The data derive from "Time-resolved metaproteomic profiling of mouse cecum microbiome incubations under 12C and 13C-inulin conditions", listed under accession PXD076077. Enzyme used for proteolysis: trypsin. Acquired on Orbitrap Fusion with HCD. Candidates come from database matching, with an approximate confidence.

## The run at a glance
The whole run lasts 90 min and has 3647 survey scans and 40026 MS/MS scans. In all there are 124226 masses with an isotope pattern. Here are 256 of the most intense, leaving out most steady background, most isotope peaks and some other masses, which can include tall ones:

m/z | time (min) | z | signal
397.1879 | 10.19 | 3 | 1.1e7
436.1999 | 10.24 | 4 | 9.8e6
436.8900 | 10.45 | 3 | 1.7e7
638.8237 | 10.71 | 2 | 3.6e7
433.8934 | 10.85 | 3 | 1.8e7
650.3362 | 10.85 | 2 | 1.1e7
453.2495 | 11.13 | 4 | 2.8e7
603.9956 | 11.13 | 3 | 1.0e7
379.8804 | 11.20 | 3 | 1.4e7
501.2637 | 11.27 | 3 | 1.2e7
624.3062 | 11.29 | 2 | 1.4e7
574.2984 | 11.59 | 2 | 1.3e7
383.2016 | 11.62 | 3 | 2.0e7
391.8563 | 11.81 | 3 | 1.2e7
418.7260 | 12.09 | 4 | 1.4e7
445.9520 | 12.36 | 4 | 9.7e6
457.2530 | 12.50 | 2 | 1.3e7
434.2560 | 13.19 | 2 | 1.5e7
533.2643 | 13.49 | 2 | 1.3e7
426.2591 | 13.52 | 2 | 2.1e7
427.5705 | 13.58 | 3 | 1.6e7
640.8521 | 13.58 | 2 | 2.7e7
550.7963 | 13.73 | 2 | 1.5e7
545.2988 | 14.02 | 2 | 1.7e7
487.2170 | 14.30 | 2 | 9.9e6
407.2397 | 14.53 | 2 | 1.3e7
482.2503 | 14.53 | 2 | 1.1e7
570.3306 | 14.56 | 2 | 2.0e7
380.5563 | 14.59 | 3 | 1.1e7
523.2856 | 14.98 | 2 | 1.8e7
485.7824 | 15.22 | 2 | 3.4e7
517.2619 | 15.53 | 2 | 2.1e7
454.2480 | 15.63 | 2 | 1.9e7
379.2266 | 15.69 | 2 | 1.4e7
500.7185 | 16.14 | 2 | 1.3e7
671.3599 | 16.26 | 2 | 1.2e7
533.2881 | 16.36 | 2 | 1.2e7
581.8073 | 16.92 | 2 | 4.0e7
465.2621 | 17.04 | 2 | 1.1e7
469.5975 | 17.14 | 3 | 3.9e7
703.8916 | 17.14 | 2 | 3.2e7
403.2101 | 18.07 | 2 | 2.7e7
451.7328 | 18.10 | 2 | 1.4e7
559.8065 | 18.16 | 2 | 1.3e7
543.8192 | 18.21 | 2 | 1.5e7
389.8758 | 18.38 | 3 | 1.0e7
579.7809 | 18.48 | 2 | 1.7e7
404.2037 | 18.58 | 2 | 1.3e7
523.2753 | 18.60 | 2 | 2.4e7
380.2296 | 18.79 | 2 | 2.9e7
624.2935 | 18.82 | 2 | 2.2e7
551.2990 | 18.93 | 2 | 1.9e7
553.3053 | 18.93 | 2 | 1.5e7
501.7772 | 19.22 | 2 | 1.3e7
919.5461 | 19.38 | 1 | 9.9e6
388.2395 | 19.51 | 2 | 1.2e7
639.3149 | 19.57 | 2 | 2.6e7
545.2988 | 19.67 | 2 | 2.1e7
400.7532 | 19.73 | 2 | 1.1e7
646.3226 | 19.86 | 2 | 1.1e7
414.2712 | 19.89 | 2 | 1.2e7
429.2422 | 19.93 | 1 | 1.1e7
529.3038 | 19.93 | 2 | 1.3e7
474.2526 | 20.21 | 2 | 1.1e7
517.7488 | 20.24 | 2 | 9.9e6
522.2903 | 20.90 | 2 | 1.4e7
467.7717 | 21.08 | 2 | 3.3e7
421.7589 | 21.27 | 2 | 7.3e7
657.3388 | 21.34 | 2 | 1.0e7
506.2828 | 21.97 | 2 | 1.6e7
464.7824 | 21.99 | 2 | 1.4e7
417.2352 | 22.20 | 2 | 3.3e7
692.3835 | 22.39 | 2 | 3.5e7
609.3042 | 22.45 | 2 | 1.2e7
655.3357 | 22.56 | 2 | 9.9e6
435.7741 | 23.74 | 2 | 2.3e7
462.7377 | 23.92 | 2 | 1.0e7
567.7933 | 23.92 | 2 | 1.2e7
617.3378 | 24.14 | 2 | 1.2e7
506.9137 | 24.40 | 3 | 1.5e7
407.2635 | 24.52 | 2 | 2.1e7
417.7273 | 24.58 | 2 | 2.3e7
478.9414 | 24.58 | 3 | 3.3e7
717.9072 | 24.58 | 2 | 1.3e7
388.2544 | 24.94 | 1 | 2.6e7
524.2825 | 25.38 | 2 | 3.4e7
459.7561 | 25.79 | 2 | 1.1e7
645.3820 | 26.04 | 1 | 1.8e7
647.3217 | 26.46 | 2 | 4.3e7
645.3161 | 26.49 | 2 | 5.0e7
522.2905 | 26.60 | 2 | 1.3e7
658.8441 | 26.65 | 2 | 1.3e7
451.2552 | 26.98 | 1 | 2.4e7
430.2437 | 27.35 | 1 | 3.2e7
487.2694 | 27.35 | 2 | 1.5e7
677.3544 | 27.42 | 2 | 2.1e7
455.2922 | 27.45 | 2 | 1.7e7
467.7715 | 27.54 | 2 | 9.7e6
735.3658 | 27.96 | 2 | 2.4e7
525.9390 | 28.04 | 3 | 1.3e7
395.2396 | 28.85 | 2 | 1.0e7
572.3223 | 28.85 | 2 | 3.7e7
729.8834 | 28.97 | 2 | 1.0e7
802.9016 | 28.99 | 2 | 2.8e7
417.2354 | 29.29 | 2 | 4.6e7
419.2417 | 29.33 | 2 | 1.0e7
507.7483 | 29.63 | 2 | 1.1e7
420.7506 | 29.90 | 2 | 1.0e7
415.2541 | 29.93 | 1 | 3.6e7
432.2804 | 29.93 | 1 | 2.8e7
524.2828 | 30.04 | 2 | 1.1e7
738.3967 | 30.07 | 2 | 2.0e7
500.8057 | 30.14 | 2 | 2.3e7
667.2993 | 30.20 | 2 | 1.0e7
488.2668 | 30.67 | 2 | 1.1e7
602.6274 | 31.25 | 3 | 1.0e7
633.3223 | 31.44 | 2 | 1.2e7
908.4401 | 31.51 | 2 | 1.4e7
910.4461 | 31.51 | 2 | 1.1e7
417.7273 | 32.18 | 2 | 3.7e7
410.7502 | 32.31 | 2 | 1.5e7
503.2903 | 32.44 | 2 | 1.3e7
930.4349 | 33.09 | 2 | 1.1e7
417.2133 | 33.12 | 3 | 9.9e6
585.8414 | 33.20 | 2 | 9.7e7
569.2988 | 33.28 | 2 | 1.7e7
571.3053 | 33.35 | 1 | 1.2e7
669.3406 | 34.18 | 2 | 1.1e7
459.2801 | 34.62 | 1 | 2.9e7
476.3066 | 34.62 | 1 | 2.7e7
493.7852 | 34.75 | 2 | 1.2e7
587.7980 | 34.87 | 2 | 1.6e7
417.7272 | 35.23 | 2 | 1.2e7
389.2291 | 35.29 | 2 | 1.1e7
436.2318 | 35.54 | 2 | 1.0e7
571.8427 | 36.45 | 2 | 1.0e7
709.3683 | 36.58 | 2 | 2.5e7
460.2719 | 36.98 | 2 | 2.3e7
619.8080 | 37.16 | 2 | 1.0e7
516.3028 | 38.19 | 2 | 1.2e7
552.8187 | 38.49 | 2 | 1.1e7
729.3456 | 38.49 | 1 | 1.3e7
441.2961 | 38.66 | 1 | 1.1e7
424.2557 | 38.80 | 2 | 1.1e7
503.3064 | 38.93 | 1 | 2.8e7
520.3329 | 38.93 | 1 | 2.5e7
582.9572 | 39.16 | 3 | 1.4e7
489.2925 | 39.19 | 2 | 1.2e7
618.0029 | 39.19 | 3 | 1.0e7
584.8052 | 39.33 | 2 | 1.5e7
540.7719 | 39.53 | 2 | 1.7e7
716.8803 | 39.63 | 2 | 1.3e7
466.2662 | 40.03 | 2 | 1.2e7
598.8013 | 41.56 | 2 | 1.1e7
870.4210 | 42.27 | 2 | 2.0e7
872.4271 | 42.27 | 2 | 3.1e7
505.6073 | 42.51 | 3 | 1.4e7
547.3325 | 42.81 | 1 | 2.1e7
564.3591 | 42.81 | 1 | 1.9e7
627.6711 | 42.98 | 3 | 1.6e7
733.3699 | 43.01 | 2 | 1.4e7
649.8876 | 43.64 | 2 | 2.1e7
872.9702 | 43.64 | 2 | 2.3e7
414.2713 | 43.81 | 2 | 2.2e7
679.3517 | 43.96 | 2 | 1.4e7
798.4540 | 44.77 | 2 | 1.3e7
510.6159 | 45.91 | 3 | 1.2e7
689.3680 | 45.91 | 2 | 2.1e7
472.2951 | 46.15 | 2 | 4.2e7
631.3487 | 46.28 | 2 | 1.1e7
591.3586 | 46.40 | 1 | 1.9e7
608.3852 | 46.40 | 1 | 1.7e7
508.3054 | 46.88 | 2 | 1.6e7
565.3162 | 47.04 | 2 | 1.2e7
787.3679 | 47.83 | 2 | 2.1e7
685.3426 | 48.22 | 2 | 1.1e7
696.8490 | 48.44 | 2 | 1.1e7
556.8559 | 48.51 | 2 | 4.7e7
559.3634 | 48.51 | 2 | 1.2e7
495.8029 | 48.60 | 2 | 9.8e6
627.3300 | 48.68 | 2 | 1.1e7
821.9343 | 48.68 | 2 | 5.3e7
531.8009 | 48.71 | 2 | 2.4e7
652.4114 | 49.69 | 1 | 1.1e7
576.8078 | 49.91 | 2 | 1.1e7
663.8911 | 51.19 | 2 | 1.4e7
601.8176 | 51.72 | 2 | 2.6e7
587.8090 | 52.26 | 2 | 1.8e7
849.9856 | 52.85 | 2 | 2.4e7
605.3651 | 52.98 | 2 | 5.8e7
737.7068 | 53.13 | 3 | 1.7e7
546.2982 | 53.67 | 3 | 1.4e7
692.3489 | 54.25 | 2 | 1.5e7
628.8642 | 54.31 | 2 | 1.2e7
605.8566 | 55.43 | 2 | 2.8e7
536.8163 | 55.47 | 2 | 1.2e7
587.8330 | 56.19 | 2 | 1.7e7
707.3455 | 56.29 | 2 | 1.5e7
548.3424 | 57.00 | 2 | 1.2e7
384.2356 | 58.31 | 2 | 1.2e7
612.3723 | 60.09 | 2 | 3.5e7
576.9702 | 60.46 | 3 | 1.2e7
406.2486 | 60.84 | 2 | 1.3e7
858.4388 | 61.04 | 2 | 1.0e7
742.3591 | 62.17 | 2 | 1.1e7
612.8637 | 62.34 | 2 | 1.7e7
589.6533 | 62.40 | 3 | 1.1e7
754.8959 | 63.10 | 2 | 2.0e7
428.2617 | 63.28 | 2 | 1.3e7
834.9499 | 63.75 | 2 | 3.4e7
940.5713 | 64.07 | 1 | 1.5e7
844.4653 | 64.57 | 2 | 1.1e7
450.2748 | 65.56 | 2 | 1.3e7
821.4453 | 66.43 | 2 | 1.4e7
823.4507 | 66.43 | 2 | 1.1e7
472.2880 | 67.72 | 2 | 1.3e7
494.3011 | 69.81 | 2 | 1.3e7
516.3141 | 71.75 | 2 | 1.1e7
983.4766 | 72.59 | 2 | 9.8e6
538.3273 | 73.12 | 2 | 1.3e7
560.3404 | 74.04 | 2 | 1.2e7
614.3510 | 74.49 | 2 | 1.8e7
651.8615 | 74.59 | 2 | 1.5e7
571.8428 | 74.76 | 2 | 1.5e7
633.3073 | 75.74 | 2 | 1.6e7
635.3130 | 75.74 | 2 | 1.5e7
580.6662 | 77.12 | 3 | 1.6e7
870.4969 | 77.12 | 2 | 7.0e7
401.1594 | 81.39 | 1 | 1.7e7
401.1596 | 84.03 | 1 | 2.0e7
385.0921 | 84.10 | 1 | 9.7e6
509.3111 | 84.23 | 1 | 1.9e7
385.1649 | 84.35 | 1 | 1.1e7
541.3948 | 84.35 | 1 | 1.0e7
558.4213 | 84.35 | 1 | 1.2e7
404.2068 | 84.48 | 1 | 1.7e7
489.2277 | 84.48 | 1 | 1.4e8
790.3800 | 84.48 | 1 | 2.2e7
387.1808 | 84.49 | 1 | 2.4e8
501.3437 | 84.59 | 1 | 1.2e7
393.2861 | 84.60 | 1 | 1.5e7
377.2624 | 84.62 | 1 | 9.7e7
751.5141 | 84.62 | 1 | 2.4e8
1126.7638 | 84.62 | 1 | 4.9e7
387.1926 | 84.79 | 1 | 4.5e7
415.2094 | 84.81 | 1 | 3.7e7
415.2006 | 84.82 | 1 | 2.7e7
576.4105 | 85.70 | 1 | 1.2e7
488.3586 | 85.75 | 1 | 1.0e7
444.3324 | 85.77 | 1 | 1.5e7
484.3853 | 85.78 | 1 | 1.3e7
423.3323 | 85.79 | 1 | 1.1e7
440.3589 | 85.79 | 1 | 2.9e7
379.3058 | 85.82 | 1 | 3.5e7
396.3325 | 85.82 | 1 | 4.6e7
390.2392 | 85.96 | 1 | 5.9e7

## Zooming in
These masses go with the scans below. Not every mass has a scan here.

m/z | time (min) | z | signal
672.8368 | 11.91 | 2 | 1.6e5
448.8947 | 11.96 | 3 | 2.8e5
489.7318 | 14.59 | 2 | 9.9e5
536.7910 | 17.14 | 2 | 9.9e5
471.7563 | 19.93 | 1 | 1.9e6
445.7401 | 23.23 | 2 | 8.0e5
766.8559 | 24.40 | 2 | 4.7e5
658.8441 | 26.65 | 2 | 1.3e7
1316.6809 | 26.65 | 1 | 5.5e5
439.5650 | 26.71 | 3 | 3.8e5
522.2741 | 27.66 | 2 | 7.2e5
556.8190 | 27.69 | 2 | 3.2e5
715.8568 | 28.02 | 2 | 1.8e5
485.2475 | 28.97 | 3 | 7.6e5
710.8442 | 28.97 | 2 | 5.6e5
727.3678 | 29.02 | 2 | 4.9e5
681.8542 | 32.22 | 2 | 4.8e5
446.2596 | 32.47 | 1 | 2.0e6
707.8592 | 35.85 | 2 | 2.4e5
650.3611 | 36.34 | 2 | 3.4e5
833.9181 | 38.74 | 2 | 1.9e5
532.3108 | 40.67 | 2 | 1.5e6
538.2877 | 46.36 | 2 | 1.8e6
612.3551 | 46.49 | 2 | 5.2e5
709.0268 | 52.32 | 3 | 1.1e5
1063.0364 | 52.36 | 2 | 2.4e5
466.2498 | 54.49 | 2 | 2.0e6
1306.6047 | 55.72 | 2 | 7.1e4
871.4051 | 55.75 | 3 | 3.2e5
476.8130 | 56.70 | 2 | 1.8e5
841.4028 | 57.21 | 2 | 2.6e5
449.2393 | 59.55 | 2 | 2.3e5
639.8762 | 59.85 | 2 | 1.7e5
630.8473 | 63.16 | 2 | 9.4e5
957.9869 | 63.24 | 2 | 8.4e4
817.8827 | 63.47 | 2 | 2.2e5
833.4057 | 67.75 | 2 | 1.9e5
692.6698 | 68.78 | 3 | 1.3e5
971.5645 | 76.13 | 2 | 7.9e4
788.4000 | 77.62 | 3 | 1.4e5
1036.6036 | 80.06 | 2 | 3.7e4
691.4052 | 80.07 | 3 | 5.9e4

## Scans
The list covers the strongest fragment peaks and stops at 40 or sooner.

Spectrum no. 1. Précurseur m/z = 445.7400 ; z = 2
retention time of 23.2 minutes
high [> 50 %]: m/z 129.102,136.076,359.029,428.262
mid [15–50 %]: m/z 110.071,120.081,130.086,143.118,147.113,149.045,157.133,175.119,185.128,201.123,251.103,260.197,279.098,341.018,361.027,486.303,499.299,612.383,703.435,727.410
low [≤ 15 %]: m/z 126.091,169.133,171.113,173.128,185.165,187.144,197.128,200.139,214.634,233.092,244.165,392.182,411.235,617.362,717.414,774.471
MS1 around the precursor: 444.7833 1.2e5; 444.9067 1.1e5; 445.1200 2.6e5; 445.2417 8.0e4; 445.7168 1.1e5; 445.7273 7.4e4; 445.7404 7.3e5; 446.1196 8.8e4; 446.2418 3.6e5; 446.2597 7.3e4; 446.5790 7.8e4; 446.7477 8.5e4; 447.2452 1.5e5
Explained peaks:
m/z 136.076: immonium Y
m/z 157.133: internal LA-CO
m/z 169.133: internal PV-CO
m/z 175.119: y1
m/z 185.128: internal LA
m/z 197.128: internal PV
m/z 214.634: y4 2+
m/z 251.103: a2
m/z 279.098: b2
m/z 392.182: b3
m/z 411.235: y4-NH3
m/z 428.262: y4
m/z 499.299: y5
m/z 612.383: y6
m/z 727.410: y7
Sequence: YDLAPVGR
Chance of being right: 98%
Close rivals: none

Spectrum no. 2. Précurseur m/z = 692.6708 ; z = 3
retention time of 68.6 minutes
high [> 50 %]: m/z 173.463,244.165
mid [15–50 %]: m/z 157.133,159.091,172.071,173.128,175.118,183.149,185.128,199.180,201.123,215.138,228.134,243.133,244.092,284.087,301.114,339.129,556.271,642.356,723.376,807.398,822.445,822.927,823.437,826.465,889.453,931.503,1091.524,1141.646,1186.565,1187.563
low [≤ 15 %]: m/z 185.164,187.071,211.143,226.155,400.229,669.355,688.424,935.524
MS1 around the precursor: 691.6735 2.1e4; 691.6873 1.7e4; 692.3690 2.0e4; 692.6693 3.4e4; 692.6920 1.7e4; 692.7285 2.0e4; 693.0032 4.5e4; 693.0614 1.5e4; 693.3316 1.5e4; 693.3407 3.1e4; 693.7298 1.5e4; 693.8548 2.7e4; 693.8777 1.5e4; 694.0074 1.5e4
Explained peaks:
m/z 172.071: b2
m/z 226.155: y2-H2O
m/z 244.165: y2
m/z 284.087: b3-NH3
m/z 301.114: b3
m/z 822.927: y14 2+
m/z 826.465: y7
Sequence: GNEMTDVLNEFPELKDPK
Chance of being right: 90%
Close rivals: none

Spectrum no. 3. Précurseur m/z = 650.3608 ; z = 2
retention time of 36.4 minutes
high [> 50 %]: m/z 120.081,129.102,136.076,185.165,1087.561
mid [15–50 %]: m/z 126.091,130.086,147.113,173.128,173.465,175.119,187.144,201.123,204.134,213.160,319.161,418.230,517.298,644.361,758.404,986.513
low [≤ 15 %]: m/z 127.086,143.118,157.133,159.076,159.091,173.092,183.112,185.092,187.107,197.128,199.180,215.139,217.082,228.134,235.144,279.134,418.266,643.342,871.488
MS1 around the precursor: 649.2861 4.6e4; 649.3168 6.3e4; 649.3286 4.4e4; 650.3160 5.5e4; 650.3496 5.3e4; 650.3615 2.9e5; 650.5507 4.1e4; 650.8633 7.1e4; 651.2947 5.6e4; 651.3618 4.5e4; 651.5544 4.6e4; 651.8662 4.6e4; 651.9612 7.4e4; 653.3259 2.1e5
Explained peaks:
m/z 129.102: y1-H2O
m/z 130.086: y1-NH3
m/z 147.113: y1
m/z 185.165: a2
m/z 213.160: b2
m/z 418.266: y4
m/z 644.361: y6
m/z 758.404: y7
m/z 871.488: y8
m/z 986.513: y9
m/z 1087.561: y10
Sequence: IVTDINPETGLK
Chance of being right: 99%
Close rivals: none

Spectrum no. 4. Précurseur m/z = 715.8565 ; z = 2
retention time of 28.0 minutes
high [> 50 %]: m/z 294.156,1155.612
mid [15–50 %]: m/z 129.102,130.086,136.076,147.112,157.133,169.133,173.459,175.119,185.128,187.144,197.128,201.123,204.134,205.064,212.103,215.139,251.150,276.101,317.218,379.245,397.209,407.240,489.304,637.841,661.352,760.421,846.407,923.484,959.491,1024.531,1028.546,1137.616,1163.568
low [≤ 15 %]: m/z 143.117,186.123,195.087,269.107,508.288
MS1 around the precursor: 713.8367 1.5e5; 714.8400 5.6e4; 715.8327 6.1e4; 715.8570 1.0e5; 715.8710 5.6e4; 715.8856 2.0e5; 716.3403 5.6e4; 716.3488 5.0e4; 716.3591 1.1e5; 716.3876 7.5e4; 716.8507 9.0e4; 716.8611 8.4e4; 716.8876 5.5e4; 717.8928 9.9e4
Explained peaks:
m/z 175.119: y1
m/z 205.064: b2
m/z 212.103: b3-CH4SO
m/z 276.101: b3
m/z 846.407: y9
m/z 959.491: y10
m/z 1155.612: y12
Sequence: M[Oxidation]GAPVIGLNDSGGAR
Chance of being right: 90%
Close rivals: none
Likely co-fragmented peptide: VGHLTYVGDATLGK, charge 2, m/z 715.89; its peaks: y1 147.112, y2 204.134, b3 294.156, y3 317.218, b4 407.240, y5 489.304, b5 508.288, y7 661.352, y8 760.421, y9 923.484, y10 1024.531, y11 1137.616

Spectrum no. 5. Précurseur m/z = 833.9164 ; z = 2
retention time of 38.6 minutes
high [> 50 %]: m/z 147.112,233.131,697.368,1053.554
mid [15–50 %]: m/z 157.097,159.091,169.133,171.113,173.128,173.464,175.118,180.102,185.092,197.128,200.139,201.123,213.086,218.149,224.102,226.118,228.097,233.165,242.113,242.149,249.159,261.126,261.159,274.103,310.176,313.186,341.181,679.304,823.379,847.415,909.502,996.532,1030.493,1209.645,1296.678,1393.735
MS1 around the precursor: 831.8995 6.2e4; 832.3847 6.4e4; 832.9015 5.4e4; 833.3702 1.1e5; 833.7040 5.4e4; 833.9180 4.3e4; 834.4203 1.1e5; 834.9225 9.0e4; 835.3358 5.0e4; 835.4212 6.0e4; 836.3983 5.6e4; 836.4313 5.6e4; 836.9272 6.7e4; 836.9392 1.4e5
Explained peaks:
m/z 147.112: y1
m/z 224.102: internal PSG-H2O
m/z 242.113: internal PSG
m/z 274.103: b3
m/z 310.176: y2
m/z 313.186: internal AQL
m/z 341.181: internal PSGV
m/z 697.368: y14 2+
m/z 909.502: y8
m/z 996.532: y9
m/z 1053.554: y10
m/z 1209.645: y12
m/z 1296.678: y13
m/z 1393.735: y14
Sequence: DGTPSGVGSSSAQLLYK
Chance of being right: 99%
Close rivals: none

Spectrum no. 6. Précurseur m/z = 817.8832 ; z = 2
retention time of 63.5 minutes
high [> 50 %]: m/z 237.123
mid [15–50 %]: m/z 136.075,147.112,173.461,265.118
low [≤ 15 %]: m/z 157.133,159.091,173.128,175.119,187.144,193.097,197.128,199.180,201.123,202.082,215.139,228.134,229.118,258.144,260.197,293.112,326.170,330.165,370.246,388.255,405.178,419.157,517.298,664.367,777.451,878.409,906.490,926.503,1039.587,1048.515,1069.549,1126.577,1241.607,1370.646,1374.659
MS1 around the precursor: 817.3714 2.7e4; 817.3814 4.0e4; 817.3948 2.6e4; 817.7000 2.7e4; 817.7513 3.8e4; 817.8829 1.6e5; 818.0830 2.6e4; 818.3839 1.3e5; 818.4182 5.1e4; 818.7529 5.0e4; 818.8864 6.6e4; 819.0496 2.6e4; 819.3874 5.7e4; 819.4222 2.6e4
Explained peaks:
m/z 136.075: immonium Y
m/z 147.112: y1
m/z 237.123: a2
m/z 260.197: y2
m/z 265.118: b2
m/z 293.112: internal YE
m/z 370.246: y3-H2O
m/z 388.255: y3
m/z 405.178: internal FEQ
m/z 517.298: y4
m/z 664.367: y5
m/z 777.451: y6
m/z 906.490: y7
m/z 1069.549: y8
m/z 1126.577: y9
m/z 1241.607: y10
m/z 1370.646: y11
Sequence: TYEDGYELFEQIK
Chance of being right: 99%
Close rivals: none

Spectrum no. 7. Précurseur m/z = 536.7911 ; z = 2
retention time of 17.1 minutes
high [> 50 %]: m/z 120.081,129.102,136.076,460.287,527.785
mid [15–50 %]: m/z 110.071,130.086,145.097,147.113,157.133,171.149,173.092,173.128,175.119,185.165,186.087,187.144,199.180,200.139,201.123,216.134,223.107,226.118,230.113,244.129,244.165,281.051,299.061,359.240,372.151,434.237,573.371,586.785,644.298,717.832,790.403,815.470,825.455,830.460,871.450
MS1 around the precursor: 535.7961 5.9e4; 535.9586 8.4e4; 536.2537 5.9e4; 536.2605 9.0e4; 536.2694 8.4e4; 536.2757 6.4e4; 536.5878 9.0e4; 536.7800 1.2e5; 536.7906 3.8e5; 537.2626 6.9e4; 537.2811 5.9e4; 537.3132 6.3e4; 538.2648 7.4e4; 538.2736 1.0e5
Explained peaks:
m/z 175.119: y1
m/z 230.113: a2
m/z 359.240: y3
m/z 372.151: b3
m/z 460.287: y4
m/z 527.785: precursor-H2O 2+
m/z 573.371: y5
m/z 815.470: y7
Sequence: QENQITAIR
Chance of being right: 99%
Close rivals: none

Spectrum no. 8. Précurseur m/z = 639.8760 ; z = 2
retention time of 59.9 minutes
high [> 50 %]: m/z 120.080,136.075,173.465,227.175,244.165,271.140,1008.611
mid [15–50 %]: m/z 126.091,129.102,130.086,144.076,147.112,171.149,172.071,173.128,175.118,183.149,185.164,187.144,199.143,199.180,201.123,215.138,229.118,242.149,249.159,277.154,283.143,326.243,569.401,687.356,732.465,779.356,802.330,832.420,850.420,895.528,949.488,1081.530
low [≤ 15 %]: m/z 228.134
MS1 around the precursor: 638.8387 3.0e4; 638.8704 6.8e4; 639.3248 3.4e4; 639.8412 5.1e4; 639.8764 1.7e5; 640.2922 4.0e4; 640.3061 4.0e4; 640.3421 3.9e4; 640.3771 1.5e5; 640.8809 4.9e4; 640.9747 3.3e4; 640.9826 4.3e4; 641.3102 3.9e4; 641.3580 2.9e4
Explained peaks: no ion series assigned
Sequence: no peptide assigned

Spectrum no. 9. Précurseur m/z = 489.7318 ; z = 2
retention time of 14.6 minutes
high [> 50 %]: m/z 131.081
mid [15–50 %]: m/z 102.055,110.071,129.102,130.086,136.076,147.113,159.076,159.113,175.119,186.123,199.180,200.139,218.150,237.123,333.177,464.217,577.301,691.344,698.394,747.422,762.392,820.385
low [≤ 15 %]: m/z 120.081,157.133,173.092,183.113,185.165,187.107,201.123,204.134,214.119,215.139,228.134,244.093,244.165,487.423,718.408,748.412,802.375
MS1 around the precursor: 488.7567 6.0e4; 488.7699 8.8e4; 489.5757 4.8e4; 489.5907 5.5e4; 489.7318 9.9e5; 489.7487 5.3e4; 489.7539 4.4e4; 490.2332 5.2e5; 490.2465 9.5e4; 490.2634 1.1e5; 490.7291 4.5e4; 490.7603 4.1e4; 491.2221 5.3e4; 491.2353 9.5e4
Explained peaks:
m/z 102.055: immonium E
m/z 129.102: y1-H2O
m/z 130.086: y1-NH3
m/z 131.081: a2
m/z 147.113: y1
m/z 159.076: b2
m/z 200.139: y2-H2O
m/z 201.123: y2-NH3
m/z 218.150: y2
m/z 228.134: internal NI
m/z 244.093: internal EN
m/z 333.177: y3
m/z 464.217: y4
m/z 577.301: y5
m/z 691.344: y6
m/z 802.375: y7-H2O
m/z 820.385: y7
Sequence: SAENIMDAK
Chance of being right: 99%
Close rivals: none

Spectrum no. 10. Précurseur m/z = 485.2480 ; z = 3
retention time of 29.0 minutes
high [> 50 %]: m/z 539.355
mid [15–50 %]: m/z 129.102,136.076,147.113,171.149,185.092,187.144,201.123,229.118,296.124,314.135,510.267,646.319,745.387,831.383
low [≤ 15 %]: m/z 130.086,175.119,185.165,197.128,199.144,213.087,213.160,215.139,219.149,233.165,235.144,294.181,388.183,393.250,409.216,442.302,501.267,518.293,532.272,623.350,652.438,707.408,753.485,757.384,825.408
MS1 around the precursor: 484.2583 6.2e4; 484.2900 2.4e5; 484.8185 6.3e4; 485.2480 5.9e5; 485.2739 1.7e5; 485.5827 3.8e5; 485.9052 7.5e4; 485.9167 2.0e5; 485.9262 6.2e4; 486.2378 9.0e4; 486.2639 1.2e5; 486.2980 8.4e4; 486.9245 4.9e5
Explained peaks:
m/z 175.119: y1
m/z 388.183: b4
m/z 409.216: y3
m/z 501.267: b5
m/z 510.267: y4
m/z 623.350: y5
m/z 825.408: y7
m/z 831.383: b8
Sequence: KGSDLQSDITFSR
Chance of being right: 99%
Close rivals: none

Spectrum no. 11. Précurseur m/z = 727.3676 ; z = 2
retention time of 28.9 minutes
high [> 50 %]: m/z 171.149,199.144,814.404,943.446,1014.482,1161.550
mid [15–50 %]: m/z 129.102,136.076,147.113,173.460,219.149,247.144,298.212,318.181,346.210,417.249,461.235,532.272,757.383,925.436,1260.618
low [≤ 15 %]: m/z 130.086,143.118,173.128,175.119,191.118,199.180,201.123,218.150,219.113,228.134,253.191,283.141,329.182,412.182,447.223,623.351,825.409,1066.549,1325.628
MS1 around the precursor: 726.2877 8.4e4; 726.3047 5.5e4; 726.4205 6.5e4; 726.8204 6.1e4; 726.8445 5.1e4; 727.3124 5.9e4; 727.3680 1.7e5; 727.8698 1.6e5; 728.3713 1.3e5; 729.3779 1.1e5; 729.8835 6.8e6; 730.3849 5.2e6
The same neutral mass as scan 10, in a different charge state and at about the same time. Recurring here: scan 10's y1, y5 and y7.
Explained peaks:
m/z 175.119: y1
m/z 623.351: y5
m/z 825.409: y7
m/z 1066.549: y9
m/z 1325.628: y12
Sequence: KGSDLQSDITFSR
Chance of being right: 90%
Close rivals: none

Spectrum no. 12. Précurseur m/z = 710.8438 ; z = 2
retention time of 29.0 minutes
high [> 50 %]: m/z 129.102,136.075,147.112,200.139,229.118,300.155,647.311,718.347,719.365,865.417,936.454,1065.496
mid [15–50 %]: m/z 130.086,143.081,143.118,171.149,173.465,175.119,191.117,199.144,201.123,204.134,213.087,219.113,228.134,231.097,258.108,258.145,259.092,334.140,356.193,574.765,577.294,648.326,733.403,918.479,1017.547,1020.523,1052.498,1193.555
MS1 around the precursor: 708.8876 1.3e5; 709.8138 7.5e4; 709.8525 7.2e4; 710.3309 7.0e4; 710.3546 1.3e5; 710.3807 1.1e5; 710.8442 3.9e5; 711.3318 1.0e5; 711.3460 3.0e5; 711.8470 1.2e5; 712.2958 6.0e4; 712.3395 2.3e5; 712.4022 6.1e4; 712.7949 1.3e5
Explained peaks:
m/z 175.119: y1
m/z 200.139: a2
m/z 228.134: b2
m/z 258.108: internal AGE
m/z 356.193: b3
m/z 647.311: y6
m/z 718.347: y7
m/z 865.417: y8
m/z 936.454: y9
m/z 1065.496: y10
m/z 1193.555: y11
Sequence: NLQEAFAGESQAR
Chance of being right: 99%
Close rivals: none

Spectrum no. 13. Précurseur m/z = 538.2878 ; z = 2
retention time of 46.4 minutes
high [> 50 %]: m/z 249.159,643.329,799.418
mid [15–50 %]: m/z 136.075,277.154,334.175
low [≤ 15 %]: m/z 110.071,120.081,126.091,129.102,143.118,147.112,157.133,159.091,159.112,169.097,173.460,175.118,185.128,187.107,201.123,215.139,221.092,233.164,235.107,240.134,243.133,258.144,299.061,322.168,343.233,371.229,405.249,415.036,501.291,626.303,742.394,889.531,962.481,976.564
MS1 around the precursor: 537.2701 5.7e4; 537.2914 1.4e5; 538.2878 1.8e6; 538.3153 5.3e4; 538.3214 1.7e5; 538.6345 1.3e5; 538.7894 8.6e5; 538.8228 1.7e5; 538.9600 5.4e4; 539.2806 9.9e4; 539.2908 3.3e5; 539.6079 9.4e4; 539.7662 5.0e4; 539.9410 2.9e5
Explained peaks:
m/z 136.075: immonium Y
m/z 159.091: immonium W
m/z 175.118: y1
m/z 221.092: internal YG
m/z 249.159: a2
m/z 277.154: b2
m/z 322.168: y5 2+
m/z 334.175: b3
m/z 626.303: y5-NH3
m/z 643.329: y5
m/z 742.394: y6
m/z 799.418: y7
m/z 962.481: y8
Sequence: LYGVPNWAR
Chance of being right: 99%
Close rivals: none

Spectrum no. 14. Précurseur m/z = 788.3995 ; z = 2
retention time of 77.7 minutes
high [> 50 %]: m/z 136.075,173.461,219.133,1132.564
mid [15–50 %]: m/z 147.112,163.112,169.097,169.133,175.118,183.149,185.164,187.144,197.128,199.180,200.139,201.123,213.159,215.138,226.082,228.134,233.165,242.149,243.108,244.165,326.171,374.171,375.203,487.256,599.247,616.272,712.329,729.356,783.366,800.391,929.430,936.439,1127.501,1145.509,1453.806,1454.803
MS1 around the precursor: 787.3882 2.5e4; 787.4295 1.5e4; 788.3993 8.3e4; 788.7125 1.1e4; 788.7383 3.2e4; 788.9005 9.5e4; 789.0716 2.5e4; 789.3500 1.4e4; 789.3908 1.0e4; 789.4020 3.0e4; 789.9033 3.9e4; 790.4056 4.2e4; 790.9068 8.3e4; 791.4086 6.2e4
Explained peaks:
m/z 201.123: y2-H2O
m/z 219.133: y2
m/z 226.082: b2-NH3
m/z 243.108: b2
m/z 374.171: internal PFE
m/z 487.256: internal PFEL
m/z 599.247: b5-NH3
m/z 616.272: b5
m/z 712.329: b6-NH3
m/z 729.356: b6
m/z 783.366: b7-NH3
m/z 800.391: b7
m/z 929.430: b8
m/z 1127.501: b10-H2O
m/z 1145.509: b10
Sequence: QNPFELAEDTIVIS
Chance of being right: 98%
Close rivals: none

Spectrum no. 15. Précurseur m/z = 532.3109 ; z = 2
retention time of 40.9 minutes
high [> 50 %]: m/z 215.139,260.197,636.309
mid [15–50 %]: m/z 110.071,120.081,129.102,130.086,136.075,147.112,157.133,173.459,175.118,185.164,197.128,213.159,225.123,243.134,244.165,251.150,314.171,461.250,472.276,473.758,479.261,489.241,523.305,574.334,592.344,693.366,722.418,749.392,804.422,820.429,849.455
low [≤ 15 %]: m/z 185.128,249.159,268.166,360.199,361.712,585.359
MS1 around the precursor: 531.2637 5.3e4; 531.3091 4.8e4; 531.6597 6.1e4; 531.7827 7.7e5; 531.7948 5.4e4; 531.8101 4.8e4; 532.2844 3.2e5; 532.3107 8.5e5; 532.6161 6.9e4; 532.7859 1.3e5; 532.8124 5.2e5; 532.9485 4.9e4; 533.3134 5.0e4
Explained peaks:
m/z 110.071: immonium H
m/z 129.102: y1-H2O
m/z 130.086: y1-NH3
m/z 147.112: y1
m/z 251.150: b2
m/z 260.197: y2
m/z 461.250: b4-H2O
m/z 472.276: y4
m/z 479.261: b4
m/z 523.305: precursor-H2O 2+
m/z 574.334: b5-H2O
m/z 585.359: y5
m/z 592.344: b5
m/z 804.422: b7
Sequence: IHVELPDLK
Chance of being right: 98%
Close rivals: none

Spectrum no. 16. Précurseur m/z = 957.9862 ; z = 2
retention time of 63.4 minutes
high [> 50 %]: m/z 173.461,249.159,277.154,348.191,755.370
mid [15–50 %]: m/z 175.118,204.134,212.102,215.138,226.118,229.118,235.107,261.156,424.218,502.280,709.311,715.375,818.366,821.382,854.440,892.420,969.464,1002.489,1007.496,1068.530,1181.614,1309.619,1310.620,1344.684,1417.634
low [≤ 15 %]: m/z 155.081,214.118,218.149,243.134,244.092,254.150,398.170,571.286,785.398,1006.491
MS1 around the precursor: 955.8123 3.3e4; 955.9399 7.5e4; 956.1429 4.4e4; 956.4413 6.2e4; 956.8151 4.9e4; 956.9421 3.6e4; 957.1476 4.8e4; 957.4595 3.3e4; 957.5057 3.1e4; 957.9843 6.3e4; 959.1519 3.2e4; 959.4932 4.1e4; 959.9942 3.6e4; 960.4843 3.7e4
Explained peaks:
m/z 214.118: b2
m/z 218.149: y2
m/z 755.370: y7
m/z 785.398: y14-NH3 2+
m/z 854.440: y8
m/z 969.464: y9
m/z 1068.530: y10
m/z 1181.614: y11
m/z 1344.684: y12
Sequence: VNNELYLVDVPGYGYAK isolated at M+1
Chance of being right: 99%
Close rivals: none

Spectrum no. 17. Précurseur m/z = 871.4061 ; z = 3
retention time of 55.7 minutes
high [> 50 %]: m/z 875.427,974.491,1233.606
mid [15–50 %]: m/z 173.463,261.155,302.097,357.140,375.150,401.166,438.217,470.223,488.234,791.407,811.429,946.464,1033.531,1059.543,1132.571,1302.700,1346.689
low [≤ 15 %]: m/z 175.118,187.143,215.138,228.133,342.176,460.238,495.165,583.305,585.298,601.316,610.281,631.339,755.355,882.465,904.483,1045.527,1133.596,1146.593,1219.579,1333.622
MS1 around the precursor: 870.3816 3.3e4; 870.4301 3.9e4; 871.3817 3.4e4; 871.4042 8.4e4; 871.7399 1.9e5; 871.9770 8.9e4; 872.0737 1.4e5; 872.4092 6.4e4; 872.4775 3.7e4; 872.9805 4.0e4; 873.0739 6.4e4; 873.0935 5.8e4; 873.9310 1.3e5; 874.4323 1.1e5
Explained peaks:
m/z 187.143: internal TI-CO
m/z 215.138: internal TI
m/z 228.133: internal LN
m/z 261.155: y2
m/z 357.140: b4-H2O
m/z 375.150: b4
m/z 438.217: y8 2+
m/z 460.238: a5
m/z 470.223: b5-H2O
m/z 488.234: b5
m/z 583.305: b6-H2O
m/z 601.316: b6
m/z 631.339: y6
m/z 811.429: y8-CH4SO
m/z 875.427: y8
m/z 882.465: y9-CH4SO
m/z 946.464: y9
m/z 1059.543: y10
m/z 1219.579: y11
m/z 1333.622: y12
Sequence: ASDTIISAASC[Carbamidomethyl]TTNC[Carbamidomethyl]LAPM[Oxidation]ADALNK
Chance of being right: 90%
Close rivals: none

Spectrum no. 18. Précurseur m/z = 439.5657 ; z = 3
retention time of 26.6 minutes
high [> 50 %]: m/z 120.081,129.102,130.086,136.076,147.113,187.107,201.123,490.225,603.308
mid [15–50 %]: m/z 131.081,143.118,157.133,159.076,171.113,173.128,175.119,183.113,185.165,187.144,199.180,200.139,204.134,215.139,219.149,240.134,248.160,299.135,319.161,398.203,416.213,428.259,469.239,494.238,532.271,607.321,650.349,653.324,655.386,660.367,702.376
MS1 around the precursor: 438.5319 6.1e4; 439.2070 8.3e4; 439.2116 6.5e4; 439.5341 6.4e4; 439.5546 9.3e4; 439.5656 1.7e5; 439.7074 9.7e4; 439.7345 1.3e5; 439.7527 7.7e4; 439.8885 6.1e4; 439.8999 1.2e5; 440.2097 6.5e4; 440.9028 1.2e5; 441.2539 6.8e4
Explained peaks:
m/z 129.102: y1-H2O
m/z 130.086: y1-NH3
m/z 131.081: a2
m/z 147.113: y1
m/z 159.076: b2
m/z 187.107: y2-NH3
m/z 204.134: y2
m/z 299.135: b4-H2O
m/z 319.161: y3
m/z 398.203: b5-H2O
m/z 416.213: b5
m/z 469.239: b6-H2O
m/z 490.225: y5
m/z 603.308: y6
m/z 702.376: y7
Sequence: SAGTVAQVLGNDGK
Chance of being right: 99%
Close rivals: none

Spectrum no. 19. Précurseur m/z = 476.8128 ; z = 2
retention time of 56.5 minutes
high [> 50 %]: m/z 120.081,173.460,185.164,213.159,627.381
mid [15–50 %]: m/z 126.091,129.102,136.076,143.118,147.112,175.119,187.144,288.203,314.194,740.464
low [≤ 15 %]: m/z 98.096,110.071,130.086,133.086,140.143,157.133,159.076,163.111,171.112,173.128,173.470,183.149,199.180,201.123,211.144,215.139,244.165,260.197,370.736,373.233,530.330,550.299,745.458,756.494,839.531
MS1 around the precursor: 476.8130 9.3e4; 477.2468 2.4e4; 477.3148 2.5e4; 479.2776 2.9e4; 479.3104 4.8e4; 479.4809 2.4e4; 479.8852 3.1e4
Explained peaks:
m/z 175.119: y1
m/z 183.149: internal LP-CO
m/z 185.164: a2
m/z 211.144: internal LP
m/z 213.159: b2
m/z 288.203: y2
m/z 314.194: y5 2+
m/z 370.736: y6 2+
m/z 530.330: y4
m/z 627.381: y5
m/z 740.464: y6
m/z 839.531: y7
Sequence: IVLPIELR
Chance of being right: 50%
Close rivals: IVIPIELR 50%
The sequence fits with Ile and with Leu.

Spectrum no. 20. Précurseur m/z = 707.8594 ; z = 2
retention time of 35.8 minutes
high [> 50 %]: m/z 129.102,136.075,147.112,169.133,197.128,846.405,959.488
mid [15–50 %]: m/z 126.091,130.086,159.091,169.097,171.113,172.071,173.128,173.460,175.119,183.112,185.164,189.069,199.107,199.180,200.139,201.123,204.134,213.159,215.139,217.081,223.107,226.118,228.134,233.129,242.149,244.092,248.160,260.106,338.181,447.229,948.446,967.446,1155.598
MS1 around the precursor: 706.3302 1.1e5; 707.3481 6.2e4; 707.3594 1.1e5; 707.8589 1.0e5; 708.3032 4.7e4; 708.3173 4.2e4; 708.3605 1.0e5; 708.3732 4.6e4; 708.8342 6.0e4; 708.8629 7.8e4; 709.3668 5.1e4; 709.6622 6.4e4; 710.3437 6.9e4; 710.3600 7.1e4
Compared with scan 4, this peptide measures about 15.99 Da lighter. Shared peaks include scan 4's y1, y9, y10 and y12. Shifted by that mass: that scan's b2 to 189.069, b3 to 260.106.
Explained peaks:
m/z 175.119: y1
m/z 189.069: b2
m/z 226.118: internal GAP
m/z 260.106: b3
m/z 447.229: y5
m/z 846.405: y9
m/z 959.488: y10
m/z 1155.598: y12
Sequence: MGAPVIGLNDSGGAR
Chance of being right: 90%
Close rivals: none

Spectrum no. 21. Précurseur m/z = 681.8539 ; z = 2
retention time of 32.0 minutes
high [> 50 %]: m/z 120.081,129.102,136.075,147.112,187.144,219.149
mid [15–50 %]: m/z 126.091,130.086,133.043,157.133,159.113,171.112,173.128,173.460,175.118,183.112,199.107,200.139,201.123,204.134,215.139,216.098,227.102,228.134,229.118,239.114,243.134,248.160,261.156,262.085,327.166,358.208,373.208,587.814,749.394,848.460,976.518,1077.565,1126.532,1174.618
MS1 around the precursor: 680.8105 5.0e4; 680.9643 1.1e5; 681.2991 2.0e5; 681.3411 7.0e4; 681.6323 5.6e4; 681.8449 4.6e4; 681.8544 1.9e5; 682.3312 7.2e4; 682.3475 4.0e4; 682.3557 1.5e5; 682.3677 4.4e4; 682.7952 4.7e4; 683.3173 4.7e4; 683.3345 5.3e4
Explained peaks:
m/z 120.081: immonium F
m/z 129.102: y1-H2O
m/z 130.086: y1-NH3
m/z 147.112: y1
m/z 204.134: y2
m/z 228.134: internal GAV
m/z 261.156: y3
m/z 327.166: internal PTGA
m/z 587.814: y13 2+
m/z 749.394: y8
m/z 848.460: y9
m/z 976.518: y11
m/z 1077.565: y12
m/z 1174.618: y13
Sequence: STPTGAVAQFAAGGK
Chance of being right: 99%
Close rivals: none

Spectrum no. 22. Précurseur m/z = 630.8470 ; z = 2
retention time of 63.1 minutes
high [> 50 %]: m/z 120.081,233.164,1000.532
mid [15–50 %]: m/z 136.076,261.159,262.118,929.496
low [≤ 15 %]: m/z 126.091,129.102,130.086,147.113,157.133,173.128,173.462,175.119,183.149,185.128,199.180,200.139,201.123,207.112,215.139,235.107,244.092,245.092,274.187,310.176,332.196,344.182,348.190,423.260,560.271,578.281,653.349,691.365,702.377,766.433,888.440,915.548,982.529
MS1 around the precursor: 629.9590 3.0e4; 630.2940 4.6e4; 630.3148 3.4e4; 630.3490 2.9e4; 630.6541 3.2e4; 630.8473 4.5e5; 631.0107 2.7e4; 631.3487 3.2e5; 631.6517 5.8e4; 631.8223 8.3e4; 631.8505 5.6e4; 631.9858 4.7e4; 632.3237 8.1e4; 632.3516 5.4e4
Explained peaks:
m/z 120.081: immonium F
m/z 129.102: y1-H2O
m/z 130.086: y1-NH3
m/z 136.076: immonium Y
m/z 147.113: y1
m/z 157.133: internal IA-CO
m/z 185.128: internal IA
m/z 207.112: internal AY-CO
m/z 215.139: internal LT
m/z 233.164: a2
m/z 235.107: internal AY
m/z 261.159: b2
m/z 310.176: y2
m/z 332.196: b3
m/z 344.182: internal LTE
m/z 348.190: internal IAY
m/z 423.260: y3
m/z 653.349: y5
m/z 766.433: y6
m/z 929.496: y7
m/z 982.529: y8-H2O
m/z 1000.532: y8
Sequence: FIAYLTEIYK
Chance of being right: 99%
Close rivals: none

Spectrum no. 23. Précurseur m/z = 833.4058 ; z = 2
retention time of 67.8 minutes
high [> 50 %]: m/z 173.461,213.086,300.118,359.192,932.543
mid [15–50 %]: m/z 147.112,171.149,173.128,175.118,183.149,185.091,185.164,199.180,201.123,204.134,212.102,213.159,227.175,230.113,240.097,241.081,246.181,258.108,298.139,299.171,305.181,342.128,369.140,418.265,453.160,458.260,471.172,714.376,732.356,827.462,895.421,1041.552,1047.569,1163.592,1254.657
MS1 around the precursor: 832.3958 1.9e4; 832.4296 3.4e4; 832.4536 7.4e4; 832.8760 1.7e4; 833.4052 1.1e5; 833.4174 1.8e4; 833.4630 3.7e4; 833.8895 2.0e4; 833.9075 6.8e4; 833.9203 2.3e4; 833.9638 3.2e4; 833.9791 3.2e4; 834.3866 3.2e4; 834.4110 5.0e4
Explained peaks:
m/z 147.112: y1
m/z 230.113: a2
m/z 240.097: b2-H2O
m/z 241.081: b2-NH3
m/z 246.181: y2
m/z 258.108: b2
m/z 369.140: b3-H2O
m/z 458.260: y8-NH3 2+
m/z 471.172: b4-NH3
m/z 932.543: y8
m/z 1047.569: y9
Sequence: QEETMDPIFDTIVK
Chance of being right: 90%
Close rivals: none
Likely co-fragmented peptide: VAQINVVDLPEALER, charge 2, m/z 833.46; its peaks: y1 175.118, b3 299.171, y6 714.376, y7 827.462, y9 1041.552, y11 1254.657

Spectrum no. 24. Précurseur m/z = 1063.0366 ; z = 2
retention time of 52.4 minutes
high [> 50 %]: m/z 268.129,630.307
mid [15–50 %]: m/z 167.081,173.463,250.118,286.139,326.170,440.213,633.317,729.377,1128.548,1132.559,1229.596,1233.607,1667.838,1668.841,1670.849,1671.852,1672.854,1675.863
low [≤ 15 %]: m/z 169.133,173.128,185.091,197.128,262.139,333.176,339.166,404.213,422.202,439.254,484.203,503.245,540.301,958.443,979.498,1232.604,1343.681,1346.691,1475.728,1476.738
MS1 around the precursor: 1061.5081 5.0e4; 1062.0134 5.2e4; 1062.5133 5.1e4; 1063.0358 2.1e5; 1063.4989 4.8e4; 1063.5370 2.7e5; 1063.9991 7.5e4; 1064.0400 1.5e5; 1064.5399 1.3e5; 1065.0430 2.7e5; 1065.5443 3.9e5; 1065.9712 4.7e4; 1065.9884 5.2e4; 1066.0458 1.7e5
Explained peaks:
m/z 262.139: y2
m/z 268.129: internal TPS-H2O
m/z 286.139: internal TPS
m/z 326.170: internal PVE
m/z 333.176: y3
m/z 339.166: b4-H2O
m/z 404.213: y4
m/z 439.254: internal PVEI
m/z 440.213: b5-H2O
m/z 484.203: internal PEAAD
m/z 540.301: internal PVEIT
m/z 630.307: y6
m/z 729.377: y7
m/z 958.443: y9
m/z 979.498: b10-H2O
m/z 1128.548: y11
m/z 1229.596: y12
m/z 1667.838: y16
m/z 1668.841: y16 M+1
Sequence: ATPSTPVEITGLNDVPEAADK
Chance of being right: 90%
Close rivals: none

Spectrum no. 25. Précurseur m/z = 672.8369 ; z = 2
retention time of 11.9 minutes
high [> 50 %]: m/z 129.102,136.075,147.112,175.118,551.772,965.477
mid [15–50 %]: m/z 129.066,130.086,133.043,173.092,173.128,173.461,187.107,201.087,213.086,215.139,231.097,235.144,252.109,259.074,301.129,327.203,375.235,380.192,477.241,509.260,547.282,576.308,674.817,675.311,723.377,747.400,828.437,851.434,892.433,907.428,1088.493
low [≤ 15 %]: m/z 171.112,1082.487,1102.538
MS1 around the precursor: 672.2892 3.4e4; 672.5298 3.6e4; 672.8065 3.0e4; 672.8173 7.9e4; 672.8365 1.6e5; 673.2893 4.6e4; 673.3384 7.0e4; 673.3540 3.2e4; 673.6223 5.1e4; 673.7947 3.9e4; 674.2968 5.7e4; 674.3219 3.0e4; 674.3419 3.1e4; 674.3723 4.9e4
Explained peaks:
m/z 175.118: y1
m/z 215.139: a2
m/z 380.192: b3
m/z 477.241: y4
m/z 551.772: y9 2+
m/z 576.308: y5
m/z 723.377: y6
m/z 851.434: y7
m/z 965.477: y8
m/z 1102.538: y9
Sequence: LEHNQFVSTNR
Chance of being right: 99%
Close rivals: none

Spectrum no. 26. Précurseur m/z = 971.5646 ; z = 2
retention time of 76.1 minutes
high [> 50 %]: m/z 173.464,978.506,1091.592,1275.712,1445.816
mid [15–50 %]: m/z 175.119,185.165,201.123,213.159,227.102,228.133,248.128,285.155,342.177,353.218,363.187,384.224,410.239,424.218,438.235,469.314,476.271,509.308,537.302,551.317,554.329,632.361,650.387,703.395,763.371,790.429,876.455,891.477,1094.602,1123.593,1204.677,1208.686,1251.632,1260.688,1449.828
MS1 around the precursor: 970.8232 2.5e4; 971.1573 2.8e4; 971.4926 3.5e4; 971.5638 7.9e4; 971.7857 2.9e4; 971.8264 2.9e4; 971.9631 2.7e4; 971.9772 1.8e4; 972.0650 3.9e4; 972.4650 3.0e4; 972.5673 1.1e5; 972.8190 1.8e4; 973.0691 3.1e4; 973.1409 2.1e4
Explained peaks:
m/z 185.165: a2
m/z 201.123: internal IS
m/z 213.159: b2
m/z 228.133: internal LN
m/z 285.155: internal LNG
m/z 342.177: internal NGLG
m/z 363.187: y3
m/z 384.224: b4
m/z 476.271: y4
m/z 537.302: b6-NH3
m/z 554.329: b6
m/z 632.361: y6
m/z 650.387: b7-NH3
m/z 703.395: y7
m/z 790.429: y8
m/z 891.477: y9
m/z 978.506: y10
m/z 1091.592: y11
m/z 1204.677: y12
m/z 1275.712: y13
m/z 1445.816: y15
m/z 1449.828: b16-NH3
Sequence: VLNGLGIAIISTSAGVITDK
Chance of being right: 99%
Close rivals: none

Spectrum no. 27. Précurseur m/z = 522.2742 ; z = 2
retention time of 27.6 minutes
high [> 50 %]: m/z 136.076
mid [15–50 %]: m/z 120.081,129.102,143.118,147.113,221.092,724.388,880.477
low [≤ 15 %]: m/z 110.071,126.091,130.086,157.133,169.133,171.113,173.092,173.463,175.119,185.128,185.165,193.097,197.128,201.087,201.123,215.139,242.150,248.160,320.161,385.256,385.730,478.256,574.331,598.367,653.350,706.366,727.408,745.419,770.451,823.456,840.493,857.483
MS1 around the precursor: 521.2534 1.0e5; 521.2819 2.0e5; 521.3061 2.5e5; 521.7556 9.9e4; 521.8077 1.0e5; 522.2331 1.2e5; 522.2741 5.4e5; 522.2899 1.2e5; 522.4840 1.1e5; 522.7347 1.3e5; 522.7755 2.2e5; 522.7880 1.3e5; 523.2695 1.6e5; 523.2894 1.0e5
Explained peaks:
m/z 129.102: y1-H2O
m/z 130.086: y1-NH3
m/z 136.076: immonium Y
m/z 143.118: internal VA-CO
m/z 147.113: y1
m/z 171.113: internal VA
m/z 193.097: a2
m/z 197.128: internal IT-H2O
m/z 215.139: internal IT
m/z 221.092: b2
m/z 248.160: y2
m/z 320.161: b3
m/z 653.350: y5
m/z 724.388: y6
m/z 823.456: y7
m/z 880.477: y8
Sequence: YGVAYEITK
Chance of being right: 99%
Close rivals: none

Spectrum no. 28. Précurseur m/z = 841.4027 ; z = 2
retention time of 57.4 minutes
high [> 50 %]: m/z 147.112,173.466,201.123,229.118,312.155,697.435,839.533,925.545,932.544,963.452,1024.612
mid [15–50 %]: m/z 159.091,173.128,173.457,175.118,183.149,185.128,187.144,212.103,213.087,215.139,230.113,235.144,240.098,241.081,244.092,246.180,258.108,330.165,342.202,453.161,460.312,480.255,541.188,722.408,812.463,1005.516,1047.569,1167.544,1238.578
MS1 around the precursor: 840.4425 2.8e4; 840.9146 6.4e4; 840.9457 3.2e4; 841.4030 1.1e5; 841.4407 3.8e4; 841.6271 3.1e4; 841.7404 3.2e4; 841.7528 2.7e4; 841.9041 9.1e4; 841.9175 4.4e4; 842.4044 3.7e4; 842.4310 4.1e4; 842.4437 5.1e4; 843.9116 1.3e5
Relative to scan 23, the neutral mass is about 15.99 Da heavier. The peaks in common include scan 23's b2, y1, y2, y8 and y9.
Explained peaks:
m/z 147.112: y1
m/z 230.113: a2
m/z 240.098: b2-H2O
m/z 241.081: b2-NH3
m/z 246.180: y2
m/z 258.108: b2
m/z 312.155: internal DTI-H2O
m/z 330.165: internal DTI
m/z 460.312: y4
m/z 722.408: y6
m/z 932.544: y8
m/z 1047.569: y9
Sequence: QEETM[Oxidation]DPIFDTIVK
Chance of being right: 99%
Close rivals: none

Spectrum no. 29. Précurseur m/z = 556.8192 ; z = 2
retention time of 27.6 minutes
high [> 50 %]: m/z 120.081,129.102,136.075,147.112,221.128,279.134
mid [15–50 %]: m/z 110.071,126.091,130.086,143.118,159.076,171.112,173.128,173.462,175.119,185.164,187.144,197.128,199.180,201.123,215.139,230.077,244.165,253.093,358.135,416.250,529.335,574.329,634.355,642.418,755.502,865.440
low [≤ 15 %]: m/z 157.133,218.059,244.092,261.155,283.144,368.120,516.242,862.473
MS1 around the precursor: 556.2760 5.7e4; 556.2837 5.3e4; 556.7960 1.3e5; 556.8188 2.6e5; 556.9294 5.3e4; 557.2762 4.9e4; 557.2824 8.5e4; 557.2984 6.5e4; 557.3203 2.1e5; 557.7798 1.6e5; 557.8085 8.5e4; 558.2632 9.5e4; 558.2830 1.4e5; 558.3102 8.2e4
Explained peaks:
m/z 129.102: y1-H2O
m/z 130.086: y1-NH3
m/z 147.112: y1
m/z 230.077: b2
m/z 244.165: y2
m/z 358.135: b3
m/z 416.250: y4
m/z 529.335: y5
m/z 642.418: y6
m/z 755.502: y7
Sequence: NDQIIITAPK
Chance of being right: 99%
Close rivals: none

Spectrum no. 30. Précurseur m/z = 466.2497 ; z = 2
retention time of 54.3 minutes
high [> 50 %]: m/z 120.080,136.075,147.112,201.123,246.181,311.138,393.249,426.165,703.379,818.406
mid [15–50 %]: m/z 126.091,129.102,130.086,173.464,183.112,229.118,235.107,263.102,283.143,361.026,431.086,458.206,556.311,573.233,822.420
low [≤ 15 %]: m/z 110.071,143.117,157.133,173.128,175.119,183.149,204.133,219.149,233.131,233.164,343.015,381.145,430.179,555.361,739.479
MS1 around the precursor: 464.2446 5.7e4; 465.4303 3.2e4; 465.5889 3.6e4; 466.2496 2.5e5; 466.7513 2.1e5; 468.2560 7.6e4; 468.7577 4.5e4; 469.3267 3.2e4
Explained peaks:
m/z 120.080: immonium F
m/z 129.102: y1-H2O
m/z 130.086: y1-NH3
m/z 136.075: immonium Y
m/z 147.112: y1
m/z 201.123: a2
m/z 229.118: b2
m/z 235.107: internal DF-CO
m/z 246.181: y2
m/z 263.102: internal DF
m/z 283.143: internal FY-CO
m/z 311.138: internal FY
m/z 393.249: y3
m/z 426.165: internal DFY
m/z 458.206: internal FYF
m/z 556.311: y4
m/z 573.233: internal DFYF
m/z 703.379: y5
m/z 818.406: y6
Sequence: IDFYFVK
Chance of being right: 98%
Close rivals: none

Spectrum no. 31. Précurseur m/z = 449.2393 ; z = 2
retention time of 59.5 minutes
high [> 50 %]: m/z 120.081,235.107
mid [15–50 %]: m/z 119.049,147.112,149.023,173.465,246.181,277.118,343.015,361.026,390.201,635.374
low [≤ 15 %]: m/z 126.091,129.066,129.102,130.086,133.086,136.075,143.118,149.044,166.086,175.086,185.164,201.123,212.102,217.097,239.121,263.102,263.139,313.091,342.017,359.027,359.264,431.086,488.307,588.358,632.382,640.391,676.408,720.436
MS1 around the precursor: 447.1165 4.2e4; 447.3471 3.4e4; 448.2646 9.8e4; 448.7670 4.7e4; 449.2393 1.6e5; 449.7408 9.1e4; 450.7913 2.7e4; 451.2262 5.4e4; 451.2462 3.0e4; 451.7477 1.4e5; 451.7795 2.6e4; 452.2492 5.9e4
Explained peaks:
m/z 120.081: immonium F
m/z 129.102: y1-H2O
m/z 130.086: y1-NH3
m/z 147.112: y1
m/z 235.107: a2
m/z 246.181: y2
m/z 263.102: b2
m/z 277.118: internal FE
m/z 359.264: y3
m/z 390.201: internal FEL
m/z 488.307: y4
m/z 635.374: y5
Sequence: DFFELVK
Chance of being right: 99%
Close rivals: none

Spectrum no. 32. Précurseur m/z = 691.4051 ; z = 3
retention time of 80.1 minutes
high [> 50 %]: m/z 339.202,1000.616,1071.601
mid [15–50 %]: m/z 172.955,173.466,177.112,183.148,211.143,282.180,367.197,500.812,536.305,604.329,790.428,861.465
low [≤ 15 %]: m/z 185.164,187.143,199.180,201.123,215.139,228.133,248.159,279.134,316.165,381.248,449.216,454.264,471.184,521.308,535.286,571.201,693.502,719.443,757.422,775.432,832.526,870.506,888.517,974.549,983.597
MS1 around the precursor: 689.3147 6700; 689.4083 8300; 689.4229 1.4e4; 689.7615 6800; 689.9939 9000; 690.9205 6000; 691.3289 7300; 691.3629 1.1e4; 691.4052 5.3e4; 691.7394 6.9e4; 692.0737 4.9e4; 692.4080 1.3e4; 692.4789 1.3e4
Explained peaks:
m/z 228.133: internal AVG
m/z 248.159: y2
m/z 282.180: internal PIA
m/z 316.165: b3-H2O
m/z 381.248: internal GLLP
m/z 536.305: y11 2+
m/z 604.329: y6
m/z 757.422: b8-H2O
m/z 775.432: b8
m/z 790.428: y8
m/z 861.465: y9
m/z 870.506: b9-H2O
m/z 888.517: b9
m/z 974.549: y10
m/z 983.597: b10-H2O
m/z 1071.601: y11
Sequence: FSVLTAVGLLPIAVSGADITK
Chance of being right: 90%
Close rivals: none

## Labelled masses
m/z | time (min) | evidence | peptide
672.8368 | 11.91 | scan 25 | LEHNQFVSTNR
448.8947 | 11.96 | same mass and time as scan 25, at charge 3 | LEHNQFVSTNR
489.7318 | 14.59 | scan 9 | SAENIMDAK
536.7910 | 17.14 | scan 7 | QENQITAIR
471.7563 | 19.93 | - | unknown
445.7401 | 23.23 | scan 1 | YDLAPVGR
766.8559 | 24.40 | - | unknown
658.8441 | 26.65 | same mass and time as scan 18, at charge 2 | SAGTVAQVLGNDGK
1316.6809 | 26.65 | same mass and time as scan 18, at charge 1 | SAGTVAQVLGNDGK
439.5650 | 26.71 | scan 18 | SAGTVAQVLGNDGK
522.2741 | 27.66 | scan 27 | YGVAYEITK
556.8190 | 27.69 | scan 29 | NDQIIITAPK
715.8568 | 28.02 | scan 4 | M[Oxidation]GAPVIGLNDSGGAR
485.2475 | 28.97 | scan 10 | KGSDLQSDITFSR
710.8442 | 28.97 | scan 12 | NLQEAFAGESQAR
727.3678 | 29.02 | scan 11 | KGSDLQSDITFSR
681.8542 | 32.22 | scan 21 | STPTGAVAQFAAGGK
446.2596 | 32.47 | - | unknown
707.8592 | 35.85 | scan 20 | MGAPVIGLNDSGGAR
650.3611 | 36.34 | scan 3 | IVTDINPETGLK
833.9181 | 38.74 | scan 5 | DGTPSGVGSSSAQLLYK
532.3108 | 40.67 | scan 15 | IHVELPDLK
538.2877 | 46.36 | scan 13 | LYGVPNWAR
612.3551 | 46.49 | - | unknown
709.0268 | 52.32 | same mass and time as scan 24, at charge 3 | ATPSTPVEITGLNDVPEAADK
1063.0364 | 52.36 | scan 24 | ATPSTPVEITGLNDVPEAADK
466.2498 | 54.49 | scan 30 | IDFYFVK
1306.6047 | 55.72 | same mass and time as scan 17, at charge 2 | ASDTIISAASC[Carbamidomethyl]TTNC[Carbamidomethyl]LAPM[Oxidation]ADALNK
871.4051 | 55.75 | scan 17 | ASDTIISAASC[Carbamidomethyl]TTNC[Carbamidomethyl]LAPM[Oxidation]ADALNK
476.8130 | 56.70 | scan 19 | IVLPIELR (I or L uncertain)
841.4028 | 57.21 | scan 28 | QEETM[Oxidation]DPIFDTIVK
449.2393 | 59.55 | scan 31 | DFFELVK
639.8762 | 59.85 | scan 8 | unknown
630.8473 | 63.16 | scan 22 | FIAYLTEIYK
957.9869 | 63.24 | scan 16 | VNNELYLVDVPGYGYAK isolated at M+1
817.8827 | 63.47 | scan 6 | TYEDGYELFEQIK
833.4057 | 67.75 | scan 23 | QEETMDPIFDTIVK
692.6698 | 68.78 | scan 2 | GNEMTDVLNEFPELKDPK
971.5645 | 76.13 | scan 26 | VLNGLGIAIISTSAGVITDK
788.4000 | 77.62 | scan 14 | QNPFELAEDTIVIS
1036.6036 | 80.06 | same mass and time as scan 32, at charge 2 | FSVLTAVGLLPIAVSGADITK
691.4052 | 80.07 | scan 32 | FSVLTAVGLLPIAVSGADITK